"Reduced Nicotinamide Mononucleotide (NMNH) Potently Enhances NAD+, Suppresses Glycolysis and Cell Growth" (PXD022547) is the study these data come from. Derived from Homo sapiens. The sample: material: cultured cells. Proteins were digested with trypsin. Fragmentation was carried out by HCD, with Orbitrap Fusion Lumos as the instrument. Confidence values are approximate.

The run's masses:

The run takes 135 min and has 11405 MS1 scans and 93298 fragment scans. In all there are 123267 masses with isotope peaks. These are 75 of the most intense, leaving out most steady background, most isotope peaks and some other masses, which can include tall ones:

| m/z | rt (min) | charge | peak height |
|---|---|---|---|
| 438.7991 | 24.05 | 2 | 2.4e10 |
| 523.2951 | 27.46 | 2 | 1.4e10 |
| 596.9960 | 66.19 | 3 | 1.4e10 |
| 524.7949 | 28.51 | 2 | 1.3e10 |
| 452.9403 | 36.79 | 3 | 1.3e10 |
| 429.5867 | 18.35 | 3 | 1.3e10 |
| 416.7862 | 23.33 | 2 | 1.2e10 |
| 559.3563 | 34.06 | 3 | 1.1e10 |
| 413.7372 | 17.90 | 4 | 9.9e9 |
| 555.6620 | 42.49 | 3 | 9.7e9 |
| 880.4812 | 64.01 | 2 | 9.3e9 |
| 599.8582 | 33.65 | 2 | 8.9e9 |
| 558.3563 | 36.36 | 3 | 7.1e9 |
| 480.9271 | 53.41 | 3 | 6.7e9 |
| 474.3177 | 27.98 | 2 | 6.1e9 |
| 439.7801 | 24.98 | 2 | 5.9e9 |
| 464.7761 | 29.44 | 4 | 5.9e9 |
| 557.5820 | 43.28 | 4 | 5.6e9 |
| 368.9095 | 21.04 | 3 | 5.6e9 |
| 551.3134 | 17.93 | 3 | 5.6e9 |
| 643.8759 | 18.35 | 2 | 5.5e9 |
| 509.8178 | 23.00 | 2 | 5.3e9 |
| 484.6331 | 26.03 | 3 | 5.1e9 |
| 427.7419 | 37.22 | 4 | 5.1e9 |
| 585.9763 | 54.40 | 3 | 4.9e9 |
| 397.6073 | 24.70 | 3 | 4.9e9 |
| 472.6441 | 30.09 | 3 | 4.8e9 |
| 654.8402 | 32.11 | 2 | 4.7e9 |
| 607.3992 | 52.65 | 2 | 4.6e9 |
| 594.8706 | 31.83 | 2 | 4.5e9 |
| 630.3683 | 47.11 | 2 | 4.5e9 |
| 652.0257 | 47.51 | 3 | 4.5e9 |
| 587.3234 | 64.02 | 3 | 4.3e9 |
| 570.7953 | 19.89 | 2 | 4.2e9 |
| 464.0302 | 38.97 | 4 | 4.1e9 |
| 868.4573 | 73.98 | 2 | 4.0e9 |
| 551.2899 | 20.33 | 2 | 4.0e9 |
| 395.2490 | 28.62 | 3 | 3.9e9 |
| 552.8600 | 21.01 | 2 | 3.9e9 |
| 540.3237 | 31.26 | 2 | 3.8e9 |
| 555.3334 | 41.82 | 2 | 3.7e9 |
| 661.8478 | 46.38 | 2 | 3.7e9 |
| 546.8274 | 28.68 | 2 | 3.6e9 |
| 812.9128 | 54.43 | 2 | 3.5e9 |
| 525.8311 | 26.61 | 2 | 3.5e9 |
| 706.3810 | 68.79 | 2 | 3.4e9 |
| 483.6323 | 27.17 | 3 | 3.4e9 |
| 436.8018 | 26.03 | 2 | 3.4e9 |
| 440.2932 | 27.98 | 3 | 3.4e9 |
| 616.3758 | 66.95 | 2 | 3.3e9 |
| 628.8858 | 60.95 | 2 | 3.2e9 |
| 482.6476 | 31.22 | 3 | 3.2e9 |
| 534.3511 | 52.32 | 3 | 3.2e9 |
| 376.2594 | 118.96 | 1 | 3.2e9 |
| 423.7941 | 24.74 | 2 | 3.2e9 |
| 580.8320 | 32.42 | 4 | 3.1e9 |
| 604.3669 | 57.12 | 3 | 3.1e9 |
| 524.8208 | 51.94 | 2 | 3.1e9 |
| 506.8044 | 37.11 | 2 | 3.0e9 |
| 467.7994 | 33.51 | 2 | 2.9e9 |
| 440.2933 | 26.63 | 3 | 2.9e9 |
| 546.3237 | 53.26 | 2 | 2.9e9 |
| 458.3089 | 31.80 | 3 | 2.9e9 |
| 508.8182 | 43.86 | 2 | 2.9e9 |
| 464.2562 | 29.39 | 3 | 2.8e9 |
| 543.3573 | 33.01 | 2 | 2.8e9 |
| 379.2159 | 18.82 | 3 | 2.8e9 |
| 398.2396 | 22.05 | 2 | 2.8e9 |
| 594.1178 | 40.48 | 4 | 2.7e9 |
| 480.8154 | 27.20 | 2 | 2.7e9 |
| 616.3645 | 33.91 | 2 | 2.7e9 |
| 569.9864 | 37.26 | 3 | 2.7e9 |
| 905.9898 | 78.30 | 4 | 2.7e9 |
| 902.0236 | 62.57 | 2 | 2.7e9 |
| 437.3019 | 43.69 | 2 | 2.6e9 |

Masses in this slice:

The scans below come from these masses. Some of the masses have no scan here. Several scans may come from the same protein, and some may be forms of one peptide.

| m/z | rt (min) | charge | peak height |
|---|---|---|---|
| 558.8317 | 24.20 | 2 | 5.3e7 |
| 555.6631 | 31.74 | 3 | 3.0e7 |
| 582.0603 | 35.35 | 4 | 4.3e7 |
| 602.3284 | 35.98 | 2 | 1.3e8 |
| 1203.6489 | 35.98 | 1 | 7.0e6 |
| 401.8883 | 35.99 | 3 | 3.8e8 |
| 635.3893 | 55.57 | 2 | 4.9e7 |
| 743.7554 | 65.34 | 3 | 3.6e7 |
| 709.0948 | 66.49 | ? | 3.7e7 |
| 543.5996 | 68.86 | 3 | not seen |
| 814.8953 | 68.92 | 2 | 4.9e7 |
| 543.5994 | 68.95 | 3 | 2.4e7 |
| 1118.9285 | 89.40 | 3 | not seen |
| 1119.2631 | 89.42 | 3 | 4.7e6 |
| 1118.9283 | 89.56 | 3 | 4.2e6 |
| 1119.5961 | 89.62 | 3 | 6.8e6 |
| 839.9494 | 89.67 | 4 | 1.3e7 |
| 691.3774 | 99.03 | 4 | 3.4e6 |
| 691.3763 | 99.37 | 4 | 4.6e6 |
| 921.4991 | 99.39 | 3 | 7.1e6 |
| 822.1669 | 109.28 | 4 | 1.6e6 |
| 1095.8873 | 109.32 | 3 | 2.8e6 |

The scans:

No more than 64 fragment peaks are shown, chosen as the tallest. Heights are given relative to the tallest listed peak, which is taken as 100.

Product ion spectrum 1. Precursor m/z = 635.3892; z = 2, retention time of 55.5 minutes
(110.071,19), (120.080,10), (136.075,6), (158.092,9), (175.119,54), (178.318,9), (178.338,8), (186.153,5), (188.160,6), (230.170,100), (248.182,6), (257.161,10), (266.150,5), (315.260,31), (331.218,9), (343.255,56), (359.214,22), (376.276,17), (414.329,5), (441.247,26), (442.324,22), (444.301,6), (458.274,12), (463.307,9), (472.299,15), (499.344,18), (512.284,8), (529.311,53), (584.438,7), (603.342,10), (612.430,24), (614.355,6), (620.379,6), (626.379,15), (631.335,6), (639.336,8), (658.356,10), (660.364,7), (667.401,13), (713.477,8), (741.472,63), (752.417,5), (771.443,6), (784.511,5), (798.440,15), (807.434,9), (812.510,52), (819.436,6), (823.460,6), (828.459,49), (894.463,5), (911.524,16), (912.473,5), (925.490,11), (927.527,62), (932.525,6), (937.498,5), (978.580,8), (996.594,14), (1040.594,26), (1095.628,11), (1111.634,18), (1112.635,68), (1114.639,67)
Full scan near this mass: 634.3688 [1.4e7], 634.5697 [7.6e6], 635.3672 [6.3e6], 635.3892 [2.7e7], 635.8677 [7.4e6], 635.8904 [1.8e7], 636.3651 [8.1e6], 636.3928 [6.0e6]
Assigned peaks:
y1-NH3+	158.092
y1+	175.119
tag ion	230.170
y2-NH3+	257.161
a1+	315.260
b1+	343.255
a2+	414.329
y4-NH3+	441.247
b2+	442.324
y4+	458.274
b3+	499.344
y5-NH3+	512.284
y5+	529.311
a4+	584.438
b4+	612.430
y6+	658.356
a5+	713.477
b5+	741.472
y7+	771.443
a6+	784.511
b6+	812.510
y8+	828.459
y9+	927.527
b8-H2O+	978.580
b8+	996.594
Best hit: [TMT6plex]-LVGLEAPSVR
Confidence: 99%

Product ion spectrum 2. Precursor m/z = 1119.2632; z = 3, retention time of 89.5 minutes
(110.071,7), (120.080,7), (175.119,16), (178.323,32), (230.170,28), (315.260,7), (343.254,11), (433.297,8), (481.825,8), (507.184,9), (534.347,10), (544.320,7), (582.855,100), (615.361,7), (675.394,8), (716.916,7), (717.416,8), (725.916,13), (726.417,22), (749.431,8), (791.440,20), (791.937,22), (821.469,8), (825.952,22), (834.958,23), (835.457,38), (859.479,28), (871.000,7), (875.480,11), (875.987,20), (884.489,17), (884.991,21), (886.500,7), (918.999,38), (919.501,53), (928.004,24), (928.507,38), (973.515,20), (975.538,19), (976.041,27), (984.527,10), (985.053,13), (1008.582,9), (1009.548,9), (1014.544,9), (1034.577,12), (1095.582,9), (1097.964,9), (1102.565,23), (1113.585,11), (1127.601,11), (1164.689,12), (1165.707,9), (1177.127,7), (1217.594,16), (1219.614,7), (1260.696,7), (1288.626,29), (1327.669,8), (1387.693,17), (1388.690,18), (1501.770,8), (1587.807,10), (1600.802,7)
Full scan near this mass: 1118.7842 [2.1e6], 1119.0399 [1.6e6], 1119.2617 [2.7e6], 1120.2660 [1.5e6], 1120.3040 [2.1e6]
Assigned peaks:
immonium F	120.080
y1+	175.119
tag ion	230.170
a1+	315.260
b1+	343.254
b4++	481.825
y5+	544.320
b6++	582.855
y6+	615.361
b9++	675.394
b10-H2O++	716.916
b10-H2O++ iso1	717.416
b10++	725.916
b10++ iso1	726.417
b11++	791.440
b11++ iso1	791.937
b12-H2O++	825.952
b12++	834.958
b12++ iso1	835.457
y8+	859.479
b13-H2O++	875.480
b13-H2O++ iso1	875.987
b13++	884.489
b13++ iso1	884.991
b14-H2O++	918.999
b14-H2O++ iso1	919.501
b14++	928.004
b14++ iso1	928.507
y9+	973.515
b15-H2O++	975.538
b15-NH3++	976.041
y10+	1102.565
y11+	1217.594
y12+	1288.626
y13+	1387.693
y13+ iso1	1388.690
y15+	1587.807
Best hit: [TMT6plex]-LYK[TMT6plex]VSN[Deamidated]GAGTMSVSLVADENPFAQGALR selected as M+1
Confidence: 90%

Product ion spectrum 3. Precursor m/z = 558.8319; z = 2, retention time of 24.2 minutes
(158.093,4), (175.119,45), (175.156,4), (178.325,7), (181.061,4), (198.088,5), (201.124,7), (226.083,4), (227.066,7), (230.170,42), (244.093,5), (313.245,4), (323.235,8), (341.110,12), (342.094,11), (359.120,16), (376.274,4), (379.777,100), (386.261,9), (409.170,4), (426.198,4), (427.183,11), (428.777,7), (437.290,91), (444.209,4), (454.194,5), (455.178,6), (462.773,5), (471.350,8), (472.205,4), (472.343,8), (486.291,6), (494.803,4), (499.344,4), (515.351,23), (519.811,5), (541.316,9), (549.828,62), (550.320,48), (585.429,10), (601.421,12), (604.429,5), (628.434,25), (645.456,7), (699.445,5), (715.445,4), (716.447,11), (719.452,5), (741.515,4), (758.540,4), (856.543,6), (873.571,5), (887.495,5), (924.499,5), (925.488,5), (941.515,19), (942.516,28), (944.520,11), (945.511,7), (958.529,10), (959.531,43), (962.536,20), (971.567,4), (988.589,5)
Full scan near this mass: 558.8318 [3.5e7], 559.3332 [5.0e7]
Assigned peaks:
y1-NH3+	158.093
y1+	175.119
b2-H2O+	226.083
b2-NH3+	227.066
tag ion	230.170
b2+	244.093
b3-H2O+	341.110
b3-NH3+	342.094
b3+	359.120
y4++	379.777
y5-NH3++	428.777
y5++	437.290
a4+	444.209
b4-H2O+	454.194
b4-NH3+	455.178
b6-H2O++	462.773
internal-LK[TMT6plex]	471.350
b4+	472.205
y6-NH3++	486.291
y6++	494.803
y2-NH3+	515.351
prec-H2O++	549.828
prec-NH3++	550.320
y3-NH3+	628.434
y3+	645.456
y4-NH3+	741.515
y4+	758.540
y5-NH3+	856.543
y5+	873.571
y6-NH3+	971.567
y6+	988.589
Best hit: QDDILK[TMT6plex]R
Confidence: 95%

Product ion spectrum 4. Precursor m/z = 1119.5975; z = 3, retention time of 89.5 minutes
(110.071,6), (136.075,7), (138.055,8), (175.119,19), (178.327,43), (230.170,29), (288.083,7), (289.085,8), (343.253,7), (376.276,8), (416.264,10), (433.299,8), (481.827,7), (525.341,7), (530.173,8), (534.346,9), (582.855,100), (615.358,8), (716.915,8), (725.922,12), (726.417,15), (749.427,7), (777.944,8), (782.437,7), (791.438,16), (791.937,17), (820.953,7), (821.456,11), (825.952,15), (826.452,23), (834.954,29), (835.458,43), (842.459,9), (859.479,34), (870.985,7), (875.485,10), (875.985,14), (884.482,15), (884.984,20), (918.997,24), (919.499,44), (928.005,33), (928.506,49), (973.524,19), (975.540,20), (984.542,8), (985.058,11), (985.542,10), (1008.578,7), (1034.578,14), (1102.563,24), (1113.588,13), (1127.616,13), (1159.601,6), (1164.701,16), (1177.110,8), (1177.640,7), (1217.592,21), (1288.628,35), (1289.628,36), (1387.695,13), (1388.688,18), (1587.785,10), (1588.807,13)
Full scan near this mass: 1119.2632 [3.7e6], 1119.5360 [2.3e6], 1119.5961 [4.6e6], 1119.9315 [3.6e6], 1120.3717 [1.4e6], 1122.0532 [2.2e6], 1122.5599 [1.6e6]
Assigned peaks:
immonium Y	136.075
y1+	175.119
tag ion	230.170
b1+	343.253
y4+	416.264
b4++	481.827
b5++	525.341
b6++	582.855
y6+	615.358
b10-H2O++	716.915
b10++	725.922
b10++ iso1	726.417
b11-H2O++	782.437
b11++	791.438
b11++ iso1	791.937
b12-H2O++	825.952
b12-H2O++ iso1	826.452
b12++	834.954
b12++ iso1	835.458
y8+	859.479
b13-H2O++	875.485
b13-H2O++ iso1	875.985
b13++	884.482
b13++ iso1	884.984
b14-H2O++	918.997
b14-NH3++	919.499
b14++	928.005
b14++ iso1	928.506
y9+	973.524
b15-H2O++	975.540
b15++	984.542
y10+	1102.563
b6+	1164.701
y11+	1217.592
y12+	1288.628
y12+ iso1	1289.628
y13+	1387.695
y13+ iso1	1388.688
Best hit: [TMT6plex]-LYK[TMT6plex]VSN[Deamidated]GAGTMSVSLVADENPFAQGALR selected as M+2
Confidence: 90%

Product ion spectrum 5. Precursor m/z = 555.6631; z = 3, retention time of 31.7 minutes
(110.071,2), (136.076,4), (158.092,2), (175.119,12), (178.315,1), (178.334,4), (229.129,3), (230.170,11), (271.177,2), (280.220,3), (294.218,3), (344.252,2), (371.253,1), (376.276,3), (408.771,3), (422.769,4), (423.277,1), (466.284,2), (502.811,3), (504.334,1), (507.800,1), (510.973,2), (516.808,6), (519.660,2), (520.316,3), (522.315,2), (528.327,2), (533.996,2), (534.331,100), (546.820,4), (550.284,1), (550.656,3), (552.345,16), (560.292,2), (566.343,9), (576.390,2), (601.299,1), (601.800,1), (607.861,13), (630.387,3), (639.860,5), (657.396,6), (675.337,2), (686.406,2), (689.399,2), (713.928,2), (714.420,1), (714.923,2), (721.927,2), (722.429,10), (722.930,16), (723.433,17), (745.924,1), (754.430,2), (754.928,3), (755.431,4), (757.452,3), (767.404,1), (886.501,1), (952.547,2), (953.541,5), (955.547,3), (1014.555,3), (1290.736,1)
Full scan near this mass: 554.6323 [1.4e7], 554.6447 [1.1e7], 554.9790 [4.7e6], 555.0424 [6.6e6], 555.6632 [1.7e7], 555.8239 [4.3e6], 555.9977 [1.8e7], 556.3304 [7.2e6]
Assigned peaks:
y1-NH3+	158.092
y1+	175.119
tag ion	230.170
y2-NH3+	271.177
b1++	294.218
b3++	422.769
b4++	466.284
b5-H2O++	507.800
b5++	516.808
prec-CH4SO+++	534.331
b6++	566.343
b7++	639.860
b8++	689.399
y7-CH4SO+	757.452
y8-CH4SO+	886.501
y9-CH4SO+	1014.555
Best hit: [TMT6plex]-K[TMT6plex]QESTVM[Oxidation]VLR
Confidence: 90%

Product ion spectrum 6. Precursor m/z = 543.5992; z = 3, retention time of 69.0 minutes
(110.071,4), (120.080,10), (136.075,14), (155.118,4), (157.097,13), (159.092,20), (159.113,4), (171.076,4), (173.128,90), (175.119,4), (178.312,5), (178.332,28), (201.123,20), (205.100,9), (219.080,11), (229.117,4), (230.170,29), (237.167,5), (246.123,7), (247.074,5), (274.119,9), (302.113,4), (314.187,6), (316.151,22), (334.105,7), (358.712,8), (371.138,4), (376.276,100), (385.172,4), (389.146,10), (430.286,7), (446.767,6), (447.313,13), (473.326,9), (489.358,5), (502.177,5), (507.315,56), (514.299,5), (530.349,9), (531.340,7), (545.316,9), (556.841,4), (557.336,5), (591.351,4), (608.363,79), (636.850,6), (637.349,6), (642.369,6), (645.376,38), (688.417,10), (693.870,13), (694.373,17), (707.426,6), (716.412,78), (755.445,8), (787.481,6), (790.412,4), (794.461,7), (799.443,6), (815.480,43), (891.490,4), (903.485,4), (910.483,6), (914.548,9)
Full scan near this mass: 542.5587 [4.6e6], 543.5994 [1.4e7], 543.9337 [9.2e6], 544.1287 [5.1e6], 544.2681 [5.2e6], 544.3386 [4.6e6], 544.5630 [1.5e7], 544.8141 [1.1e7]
Assigned peaks:
immonium W	159.092
a2+	173.128
b2+	201.123
internal-MS	219.080
internal-ID	229.117
tag ion	230.170
internal-SW-CO	246.123
internal-DM	247.074
internal-SW	274.119
internal-WD	302.113
b3+	316.151
internal-DMS	334.105
y1+	376.276
internal-SWD	389.146
y2+	507.315
y3+	608.363
y4+	707.426
y5+	794.461
Best hit: SIDMSWDSVTMK[TMT6plex]
Confidence: 99%

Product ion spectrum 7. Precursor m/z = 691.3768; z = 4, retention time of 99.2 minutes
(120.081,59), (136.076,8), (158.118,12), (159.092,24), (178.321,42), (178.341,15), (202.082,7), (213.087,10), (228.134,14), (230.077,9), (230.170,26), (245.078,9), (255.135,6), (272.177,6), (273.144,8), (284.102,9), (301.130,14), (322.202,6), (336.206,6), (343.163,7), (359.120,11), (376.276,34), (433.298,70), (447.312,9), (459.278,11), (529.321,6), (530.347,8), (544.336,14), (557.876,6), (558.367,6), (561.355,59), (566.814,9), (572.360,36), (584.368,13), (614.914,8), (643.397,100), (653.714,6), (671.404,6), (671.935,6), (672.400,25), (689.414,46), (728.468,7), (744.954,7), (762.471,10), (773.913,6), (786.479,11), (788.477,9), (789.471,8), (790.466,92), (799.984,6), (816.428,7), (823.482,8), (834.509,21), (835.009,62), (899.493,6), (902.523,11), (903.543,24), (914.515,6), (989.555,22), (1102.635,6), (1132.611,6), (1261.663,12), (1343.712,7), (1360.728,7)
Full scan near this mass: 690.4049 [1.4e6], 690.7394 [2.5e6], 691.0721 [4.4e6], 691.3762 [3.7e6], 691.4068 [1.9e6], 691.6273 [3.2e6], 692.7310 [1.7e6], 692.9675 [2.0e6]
Assigned peaks:
immonium F	120.081
immonium W	159.092
internal-SN	202.082
internal-LN	228.134
internal-ND	230.077
tag ion	230.170
internal-DE	245.078
internal-WN	301.130
internal-LND	343.163
internal-NDE	359.120
y1+	376.276
y2+	433.298
b3+	459.278
y3+	561.355
b4+	572.360
b5+	643.397
y4-H2O+	671.404
y4+	689.414
a6+	762.471
y5+	788.477
b6+	790.466
y6+	902.523
b7+	903.543
y7+	989.555
y8+	1102.635
b9+	1132.611
b10+	1261.663
b11-NH3+	1343.712
b11+	1360.728
Best hit: [TMT6plex]-GATLAFLNDEVWNLSNVQQGK[TMT6plex]
Confidence: 99%

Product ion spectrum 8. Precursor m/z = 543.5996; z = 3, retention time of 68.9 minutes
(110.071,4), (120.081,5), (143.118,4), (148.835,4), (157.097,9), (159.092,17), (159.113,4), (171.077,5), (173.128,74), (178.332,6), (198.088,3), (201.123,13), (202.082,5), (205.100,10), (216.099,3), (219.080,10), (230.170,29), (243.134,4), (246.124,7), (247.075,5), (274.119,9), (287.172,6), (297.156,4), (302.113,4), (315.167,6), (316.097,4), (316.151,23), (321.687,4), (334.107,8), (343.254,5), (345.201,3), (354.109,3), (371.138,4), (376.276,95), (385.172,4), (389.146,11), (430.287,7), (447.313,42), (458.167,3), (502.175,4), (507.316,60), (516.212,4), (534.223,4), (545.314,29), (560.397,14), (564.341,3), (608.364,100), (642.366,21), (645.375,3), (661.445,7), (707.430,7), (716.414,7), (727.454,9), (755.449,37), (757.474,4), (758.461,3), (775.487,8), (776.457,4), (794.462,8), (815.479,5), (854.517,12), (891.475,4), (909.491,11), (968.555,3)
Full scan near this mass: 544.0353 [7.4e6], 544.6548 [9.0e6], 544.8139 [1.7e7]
Same precursor as scan 6 and at about the same time. Shared peaks include scan 6's b2+, b3+, y1+, y2+, y3+, y4+ and y5+.
Assigned peaks:
immonium W	159.092
a2+	173.128
b2+	201.123
internal-MS	219.080
tag ion	230.170
internal-SW-CO	246.124
internal-DM	247.075
internal-SW	274.119
internal-WD	302.113
internal-DMS-H2O	316.097
b3+	316.151
internal-DMS	334.107
internal-SWD-H2O	371.138
y1+	376.276
internal-SWD	389.146
y2+	507.316
b5-H2O+	516.212
b5+	534.223
y3+	608.364
y4+	707.430
y5-H2O+	776.457
y5+	794.462
y6-H2O+	891.475
y6+	909.491
Best hit: SIDMSWDSVTMK[TMT6plex]
Confidence: 99%

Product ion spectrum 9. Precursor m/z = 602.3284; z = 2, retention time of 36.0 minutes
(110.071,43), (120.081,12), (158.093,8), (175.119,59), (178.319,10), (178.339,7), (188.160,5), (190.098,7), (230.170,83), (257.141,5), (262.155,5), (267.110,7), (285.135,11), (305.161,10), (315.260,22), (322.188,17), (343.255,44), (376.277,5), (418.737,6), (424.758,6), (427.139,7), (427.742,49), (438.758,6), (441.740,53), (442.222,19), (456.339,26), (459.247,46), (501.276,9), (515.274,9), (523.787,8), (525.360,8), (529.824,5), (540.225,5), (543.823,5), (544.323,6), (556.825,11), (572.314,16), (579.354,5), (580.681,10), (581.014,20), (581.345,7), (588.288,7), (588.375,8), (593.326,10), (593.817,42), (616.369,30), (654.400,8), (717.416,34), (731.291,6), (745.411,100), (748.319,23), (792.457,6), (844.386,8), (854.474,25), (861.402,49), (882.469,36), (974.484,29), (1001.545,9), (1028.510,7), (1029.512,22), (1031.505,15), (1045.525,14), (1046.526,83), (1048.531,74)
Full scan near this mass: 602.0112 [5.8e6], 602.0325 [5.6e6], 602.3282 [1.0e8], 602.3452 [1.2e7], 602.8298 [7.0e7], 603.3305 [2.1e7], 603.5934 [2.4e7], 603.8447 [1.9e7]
Assigned peaks:
immonium H	110.071
immonium F	120.081
y1-NH3+	158.093
y1+	175.119
tag ion	230.170
internal-HF-CO	257.141
internal-EH	267.110
internal-HF	285.135
y2-NH3+	305.161
a1+	315.260
y2+	322.188
b1+	343.255
internal-C[Carbamidomethyl]EH	427.139
b5++	441.740
y3-NH3+	442.222
b2+	456.339
y3+	459.247
b6++	515.274
internal-LC[Carbamidomethyl]EH	540.225
y4+	588.288
a3+	588.375
prec-H2O++	593.326
prec-NH3++	593.817
b3+	616.369
a4+	717.416
y5-NH3+	731.291
b4+	745.411
y5+	748.319
y6-NH3+	844.386
a5+	854.474
y6+	861.402
b5+	882.469
Best hit: [TMT6plex]-LLC[Carbamidomethyl]EHFR
Confidence: 99%

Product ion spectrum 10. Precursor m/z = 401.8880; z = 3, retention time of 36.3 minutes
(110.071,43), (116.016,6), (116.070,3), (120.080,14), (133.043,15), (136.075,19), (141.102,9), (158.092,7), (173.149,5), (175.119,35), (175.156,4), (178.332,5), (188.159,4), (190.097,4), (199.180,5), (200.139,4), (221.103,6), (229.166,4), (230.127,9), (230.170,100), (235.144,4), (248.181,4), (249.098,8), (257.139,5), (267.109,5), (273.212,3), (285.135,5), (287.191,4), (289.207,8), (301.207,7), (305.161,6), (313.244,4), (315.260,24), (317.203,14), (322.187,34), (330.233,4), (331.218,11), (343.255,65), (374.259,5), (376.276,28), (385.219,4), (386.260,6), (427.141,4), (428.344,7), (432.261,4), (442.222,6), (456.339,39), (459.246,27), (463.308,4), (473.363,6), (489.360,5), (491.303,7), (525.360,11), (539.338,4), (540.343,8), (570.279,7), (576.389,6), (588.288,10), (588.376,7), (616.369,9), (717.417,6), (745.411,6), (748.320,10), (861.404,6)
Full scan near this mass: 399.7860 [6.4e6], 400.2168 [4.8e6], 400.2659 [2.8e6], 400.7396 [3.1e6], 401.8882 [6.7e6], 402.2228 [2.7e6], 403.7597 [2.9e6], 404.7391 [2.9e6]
Same neutral mass as scan 9, in a different charge state and at about the same time. Recurring here: scan 9's b3+, b4+, y1+, y2+, y3+, y4+, y5+ and y6+.
Assigned peaks:
immonium H	110.071
immonium F	120.080
immonium C(cam)	133.043
y1-NH3+	158.092
y1+	175.119
y3++	230.127
tag ion	230.170
internal-EH-H2O	249.098
internal-HF-CO	257.139
internal-EH	267.109
internal-HF	285.135
y2-NH3+	305.161
a1+	315.260
y2+	322.187
b1+	343.255
internal-C[Carbamidomethyl]EH	427.141
a2+	428.344
y3-NH3+	442.222
b2+	456.339
y3+	459.246
y4-H2O+	570.279
y4+	588.288
a3+	588.376
b3+	616.369
a4+	717.417
b4+	745.411
y5+	748.320
y6+	861.404
Best hit: [TMT6plex]-LLC[Carbamidomethyl]EHFR
Confidence: 99%

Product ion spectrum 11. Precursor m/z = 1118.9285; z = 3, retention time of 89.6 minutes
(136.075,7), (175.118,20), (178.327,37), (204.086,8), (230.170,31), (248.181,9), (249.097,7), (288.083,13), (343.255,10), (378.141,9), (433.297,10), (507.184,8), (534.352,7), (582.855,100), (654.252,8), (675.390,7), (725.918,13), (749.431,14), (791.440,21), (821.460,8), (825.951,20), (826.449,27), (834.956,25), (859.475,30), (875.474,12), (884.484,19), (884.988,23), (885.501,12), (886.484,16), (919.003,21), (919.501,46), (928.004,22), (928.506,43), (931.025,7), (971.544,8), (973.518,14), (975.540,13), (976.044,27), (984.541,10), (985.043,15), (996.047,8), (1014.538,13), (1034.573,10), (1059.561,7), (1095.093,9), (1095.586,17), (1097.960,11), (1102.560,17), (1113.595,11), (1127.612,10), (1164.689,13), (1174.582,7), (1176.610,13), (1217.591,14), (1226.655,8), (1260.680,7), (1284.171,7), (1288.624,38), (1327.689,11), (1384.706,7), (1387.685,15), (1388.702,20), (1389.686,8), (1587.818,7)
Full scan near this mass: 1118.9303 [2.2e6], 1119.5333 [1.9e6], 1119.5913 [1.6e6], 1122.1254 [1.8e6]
Assigned peaks:
immonium Y	136.075
y1+	175.118
tag ion	230.170
b1+	343.255
b6++	582.855
b9++	675.390
b10++	725.918
b11++	791.440
b12-H2O++	825.951
b12-NH3++	826.449
b12++	834.956
y8+	859.475
b13-H2O++	875.474
b13++	884.484
b13++ iso1	884.988
b14-H2O++	919.003
b14-NH3++	919.501
b14++	928.004
b14++ iso1	928.506
y9+	973.518
b15-H2O++	975.540
b15-NH3++	976.044
b15++	984.541
b15++ iso1	985.043
y10+	1102.560
b6+	1164.689
y11+	1217.591
y12+	1288.624
y13+	1387.685
y15+	1587.818
Best hit: [TMT6plex]-LYK[TMT6plex]VSN[Deamidated]GAGTMSVSLVADENPFAQGALR
Confidence: 95%

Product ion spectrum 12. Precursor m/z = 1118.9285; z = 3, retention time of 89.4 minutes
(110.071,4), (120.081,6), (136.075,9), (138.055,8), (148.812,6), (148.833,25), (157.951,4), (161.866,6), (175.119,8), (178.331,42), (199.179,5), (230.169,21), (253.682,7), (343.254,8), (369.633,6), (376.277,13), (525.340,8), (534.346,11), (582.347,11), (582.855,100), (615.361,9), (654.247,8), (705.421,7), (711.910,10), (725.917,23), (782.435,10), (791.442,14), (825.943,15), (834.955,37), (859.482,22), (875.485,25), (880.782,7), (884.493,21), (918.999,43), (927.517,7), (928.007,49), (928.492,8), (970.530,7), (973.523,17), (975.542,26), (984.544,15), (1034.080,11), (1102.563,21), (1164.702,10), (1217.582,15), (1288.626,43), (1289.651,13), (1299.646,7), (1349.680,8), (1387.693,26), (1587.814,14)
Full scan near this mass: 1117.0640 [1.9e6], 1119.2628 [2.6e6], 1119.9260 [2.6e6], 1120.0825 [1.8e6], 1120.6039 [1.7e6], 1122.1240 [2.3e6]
The same precursor as scan 11 and at about the same time. Shared peaks include that scan's y1+, y8+, y9+, y10+, y11+, y12+, y13+ and y15+.
Assigned peaks:
immonium F	120.081
immonium Y	136.075
y1+	175.119
tag ion	230.169
b1+	343.254
b5++	525.340
b6++	582.855
y6+	615.361
b10++	725.917
b11-H2O++	782.435
b11++	791.442
b12-H2O++	825.943
b12++	834.955
y8+	859.482
b13-H2O++	875.485
b13++	884.493
b14-H2O++	918.999
b14++	928.007
y9+	973.523
b15-H2O++	975.542
b15++	984.544
b16++	1034.080
y10+	1102.563
b6+	1164.702
y11+	1217.582
y12+	1288.626
y13+	1387.693
y15+	1587.814
Best hit: [TMT6plex]-LYK[TMT6plex]VSN[Deamidated]GAGTMSVSLVADENPFAQGALR
Confidence: 98%

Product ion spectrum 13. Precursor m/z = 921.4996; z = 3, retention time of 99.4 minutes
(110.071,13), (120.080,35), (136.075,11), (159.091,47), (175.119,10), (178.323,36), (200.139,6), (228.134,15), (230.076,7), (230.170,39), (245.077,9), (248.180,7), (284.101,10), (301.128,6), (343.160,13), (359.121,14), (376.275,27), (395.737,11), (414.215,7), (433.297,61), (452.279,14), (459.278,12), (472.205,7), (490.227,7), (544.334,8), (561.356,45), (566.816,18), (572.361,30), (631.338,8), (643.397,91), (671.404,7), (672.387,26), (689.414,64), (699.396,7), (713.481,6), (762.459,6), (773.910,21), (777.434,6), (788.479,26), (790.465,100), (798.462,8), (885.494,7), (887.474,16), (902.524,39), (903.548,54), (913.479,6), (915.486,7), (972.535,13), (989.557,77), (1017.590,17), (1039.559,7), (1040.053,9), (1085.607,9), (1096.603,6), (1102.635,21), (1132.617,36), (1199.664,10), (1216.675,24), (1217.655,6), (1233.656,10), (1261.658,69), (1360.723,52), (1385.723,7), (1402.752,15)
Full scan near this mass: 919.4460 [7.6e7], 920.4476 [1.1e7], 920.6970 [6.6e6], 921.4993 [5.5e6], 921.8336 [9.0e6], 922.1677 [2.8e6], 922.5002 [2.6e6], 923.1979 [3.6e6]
Same neutral mass as scan 7, in a different charge state and at about the same time. The peaks in common include scan 7's y1+, y2+, y3+, y4+, y5+, y6+, y7+ and y8+.
Assigned peaks:
immonium F	120.080
immonium W	159.091
internal-LN-CO	200.139
internal-LN	228.134
internal-ND	230.076
tag ion	230.170
internal-DE	245.077
internal-WN	301.128
internal-LND	343.160
internal-NDE	359.121
y1+	376.275
internal-WNL	414.215
y2+	433.297
b3+	459.278
internal-LNDE	472.205
internal-FLND	490.227
y3-NH3+	544.334
y3+	561.356
b4+	572.361
b5+	643.397
y4-H2O+	671.404
y4-NH3+	672.387
y4+	689.414
y5+	788.479
b6+	790.465
y6-NH3+	885.494
y6+	902.524
b7+	903.548
prec-H2O+++	915.486
y7-NH3+	972.535
y7+	989.557
b8+	1017.590
y8-NH3+	1085.607
y8+	1102.635
b9+	1132.617
y9-NH3+	1199.664
y9+	1216.675
b10+	1261.658
b11+	1360.723
y10-NH3+	1385.723
y10+	1402.752
Best hit: [TMT6plex]-GATLAFLNDEVWNLSNVQQGK[TMT6plex]
Confidence: 99%

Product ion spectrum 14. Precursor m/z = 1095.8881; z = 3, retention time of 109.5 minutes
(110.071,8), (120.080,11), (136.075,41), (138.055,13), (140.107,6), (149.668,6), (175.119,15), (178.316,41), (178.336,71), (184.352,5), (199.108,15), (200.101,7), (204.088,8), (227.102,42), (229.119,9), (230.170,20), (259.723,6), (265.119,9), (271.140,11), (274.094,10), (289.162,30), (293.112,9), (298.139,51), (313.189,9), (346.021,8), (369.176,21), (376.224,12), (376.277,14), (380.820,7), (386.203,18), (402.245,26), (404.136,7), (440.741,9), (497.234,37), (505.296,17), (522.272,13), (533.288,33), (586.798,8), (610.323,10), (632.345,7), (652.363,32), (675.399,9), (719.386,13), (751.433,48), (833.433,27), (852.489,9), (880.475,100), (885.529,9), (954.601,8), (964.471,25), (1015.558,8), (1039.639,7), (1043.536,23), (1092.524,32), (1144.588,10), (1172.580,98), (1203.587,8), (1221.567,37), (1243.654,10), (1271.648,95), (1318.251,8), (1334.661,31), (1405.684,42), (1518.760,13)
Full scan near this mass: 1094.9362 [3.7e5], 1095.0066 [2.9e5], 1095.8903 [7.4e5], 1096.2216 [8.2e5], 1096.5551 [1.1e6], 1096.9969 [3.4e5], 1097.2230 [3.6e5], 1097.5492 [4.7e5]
Assigned peaks:
immonium F	120.080
immonium Y	136.075
y1+	175.119
internal-PE-CO	199.108
internal-AQ	200.101
internal-PE	227.102
internal-VE	229.119
tag ion	230.170
internal-EY-CO	265.119
internal-AAQ	271.140
y3+	289.162
internal-EY	293.112
internal-PEA	298.139
internal-PEAA	369.176
y4+	402.245
internal-PEAAQ	497.234
b3+	505.296
y5+	533.288
b4+	652.363
y7+	719.386
b5+	751.433
y8+	833.433
b6+	880.475
y9+	964.471
b7+	1043.536
y10+	1092.524
a8+	1144.588
b8+	1172.580
y22++	1203.587
y11+	1221.567
a9+	1243.654
b9+	1271.648
y12+	1334.661
y13+	1405.684
y14+	1518.760
Best hit: [TMT6plex]-GFAFVEYEVPEAAQLALEQMNSVMLGGR
Confidence: 99%

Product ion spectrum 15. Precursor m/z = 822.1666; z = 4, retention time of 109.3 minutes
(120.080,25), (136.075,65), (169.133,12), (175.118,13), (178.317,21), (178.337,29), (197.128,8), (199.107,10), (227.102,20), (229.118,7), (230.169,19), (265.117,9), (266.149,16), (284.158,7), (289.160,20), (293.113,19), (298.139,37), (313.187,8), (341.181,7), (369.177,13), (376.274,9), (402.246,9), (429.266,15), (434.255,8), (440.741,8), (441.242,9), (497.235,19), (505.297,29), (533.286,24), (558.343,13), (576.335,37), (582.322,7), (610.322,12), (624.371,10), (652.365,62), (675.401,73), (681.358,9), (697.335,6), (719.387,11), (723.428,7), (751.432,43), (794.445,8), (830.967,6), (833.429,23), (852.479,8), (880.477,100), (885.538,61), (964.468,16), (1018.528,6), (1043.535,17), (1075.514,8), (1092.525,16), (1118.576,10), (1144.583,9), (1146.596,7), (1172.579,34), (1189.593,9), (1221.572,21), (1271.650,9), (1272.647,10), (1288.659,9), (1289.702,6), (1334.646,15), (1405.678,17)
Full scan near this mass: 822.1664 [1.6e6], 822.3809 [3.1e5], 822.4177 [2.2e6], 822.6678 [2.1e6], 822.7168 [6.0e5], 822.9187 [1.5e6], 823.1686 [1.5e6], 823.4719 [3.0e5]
Same neutral mass as scan 14, in a different charge state and at about the same time. The peaks in common include scan 14's y5+, y7+, y8+, y9+, y10+, y11+, y12+ and y13+.
Assigned peaks:
immonium F	120.080
immonium Y	136.075
internal-VP-CO	169.133
y1+	175.118
internal-VP	197.128
internal-PE-CO	199.107
internal-PE	227.102
internal-VE	229.118
tag ion	230.169
internal-EY-CO	265.117
y3+	289.160
internal-EY	293.113
internal-PEA	298.139
internal-AQL	313.187
internal-PEAA	369.177
y4+	402.246
b2+	434.255
internal-PEAAQ	497.235
b3+	505.297
y5+	533.286
internal-PEAAQL	610.322
a4+	624.371
b4+	652.365
y7+	719.387
b5+	751.432
y8+	833.429
a6+	852.479
b6+	880.477
y9+	964.468
b7+	1043.535
y10-NH3+	1075.514
y10+	1092.525
a8+	1144.583
b8+	1172.579
y11+	1221.572
b9+	1271.650
b9+ iso1	1272.647
y12+	1334.646
y13+	1405.678
Best hit: [TMT6plex]-GFAFVEYEVPEAAQLALEQMNSVMLGGR
Confidence: 99%

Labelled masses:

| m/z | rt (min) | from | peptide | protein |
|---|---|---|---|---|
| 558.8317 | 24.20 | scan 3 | QDDILK[TMT6plex]R | AIMP2 |
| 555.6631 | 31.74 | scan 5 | [TMT6plex]-K[TMT6plex]QESTVM[Oxidation]VLR | PUF60 |
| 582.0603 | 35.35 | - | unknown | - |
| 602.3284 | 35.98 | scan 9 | [TMT6plex]-LLC[Carbamidomethyl]EHFR | AIMP2 |
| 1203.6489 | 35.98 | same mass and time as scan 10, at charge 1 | [TMT6plex]-LLC[Carbamidomethyl]EHFR | AIMP2 |
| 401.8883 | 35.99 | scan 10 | [TMT6plex]-LLC[Carbamidomethyl]EHFR | AIMP2 |
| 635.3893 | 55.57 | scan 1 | [TMT6plex]-LVGLEAPSVR | RDH13 |
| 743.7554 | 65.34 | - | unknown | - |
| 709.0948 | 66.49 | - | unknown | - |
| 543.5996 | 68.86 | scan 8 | SIDMSWDSVTMK[TMT6plex] | PUF60 |
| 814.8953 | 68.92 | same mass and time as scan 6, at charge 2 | SIDMSWDSVTMK[TMT6plex] | PUF60 |
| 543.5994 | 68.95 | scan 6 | SIDMSWDSVTMK[TMT6plex] | PUF60 |
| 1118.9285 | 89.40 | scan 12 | [TMT6plex]-LYK[TMT6plex]VSN[Deamidated]GAGTMSVSLVADENPFAQGALR | GSN of Bos taurus, a contaminant |
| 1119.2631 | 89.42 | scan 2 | [TMT6plex]-LYK[TMT6plex]VSN[Deamidated]GAGTMSVSLVADENPFAQGALR selected as M+1 | GSN of Bos taurus, a contaminant |
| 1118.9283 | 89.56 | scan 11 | [TMT6plex]-LYK[TMT6plex]VSN[Deamidated]GAGTMSVSLVADENPFAQGALR | GSN of Bos taurus, a contaminant |
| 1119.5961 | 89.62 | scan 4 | [TMT6plex]-LYK[TMT6plex]VSN[Deamidated]GAGTMSVSLVADENPFAQGALR selected as M+2 | GSN of Bos taurus, a contaminant |
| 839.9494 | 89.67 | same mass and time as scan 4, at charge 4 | [TMT6plex]-LYK[TMT6plex]VSN[Deamidated]GAGTMSVSLVADENPFAQGALR selected as M+2 | GSN of Bos taurus, a contaminant |
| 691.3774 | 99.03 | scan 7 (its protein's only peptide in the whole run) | [TMT6plex]-GATLAFLNDEVWNLSNVQQGK[TMT6plex] | CRYZL1 (rests on one peptide) |
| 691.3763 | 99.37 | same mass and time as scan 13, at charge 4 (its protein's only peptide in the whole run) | [TMT6plex]-GATLAFLNDEVWNLSNVQQGK[TMT6plex] | CRYZL1 (rests on one peptide) |
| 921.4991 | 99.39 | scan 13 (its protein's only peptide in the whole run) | [TMT6plex]-GATLAFLNDEVWNLSNVQQGK[TMT6plex] | CRYZL1 (rests on one peptide) |
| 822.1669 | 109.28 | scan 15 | [TMT6plex]-GFAFVEYEVPEAAQLALEQMNSVMLGGR | PUF60 |
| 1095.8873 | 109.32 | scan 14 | [TMT6plex]-GFAFVEYEVPEAAQLALEQMNSVMLGGR | PUF60 |

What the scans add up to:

- Scans 3, 9 and 10: 2 peptides of Aminoacyl tRNA synthase complex-interacting multifunctional protein 2 (AIMP2, Q13155). These scans cover residues 59-65 and 141-147 of its 320 residues.
- Scans 5, 6, 8, 14 and 15: 3 peptides of Poly(U)-binding-splicing factor PUF60 (PUF60, Q9UHX1). These scans cover residues 157-168, 171-198 and 458-467 of its 559 residues.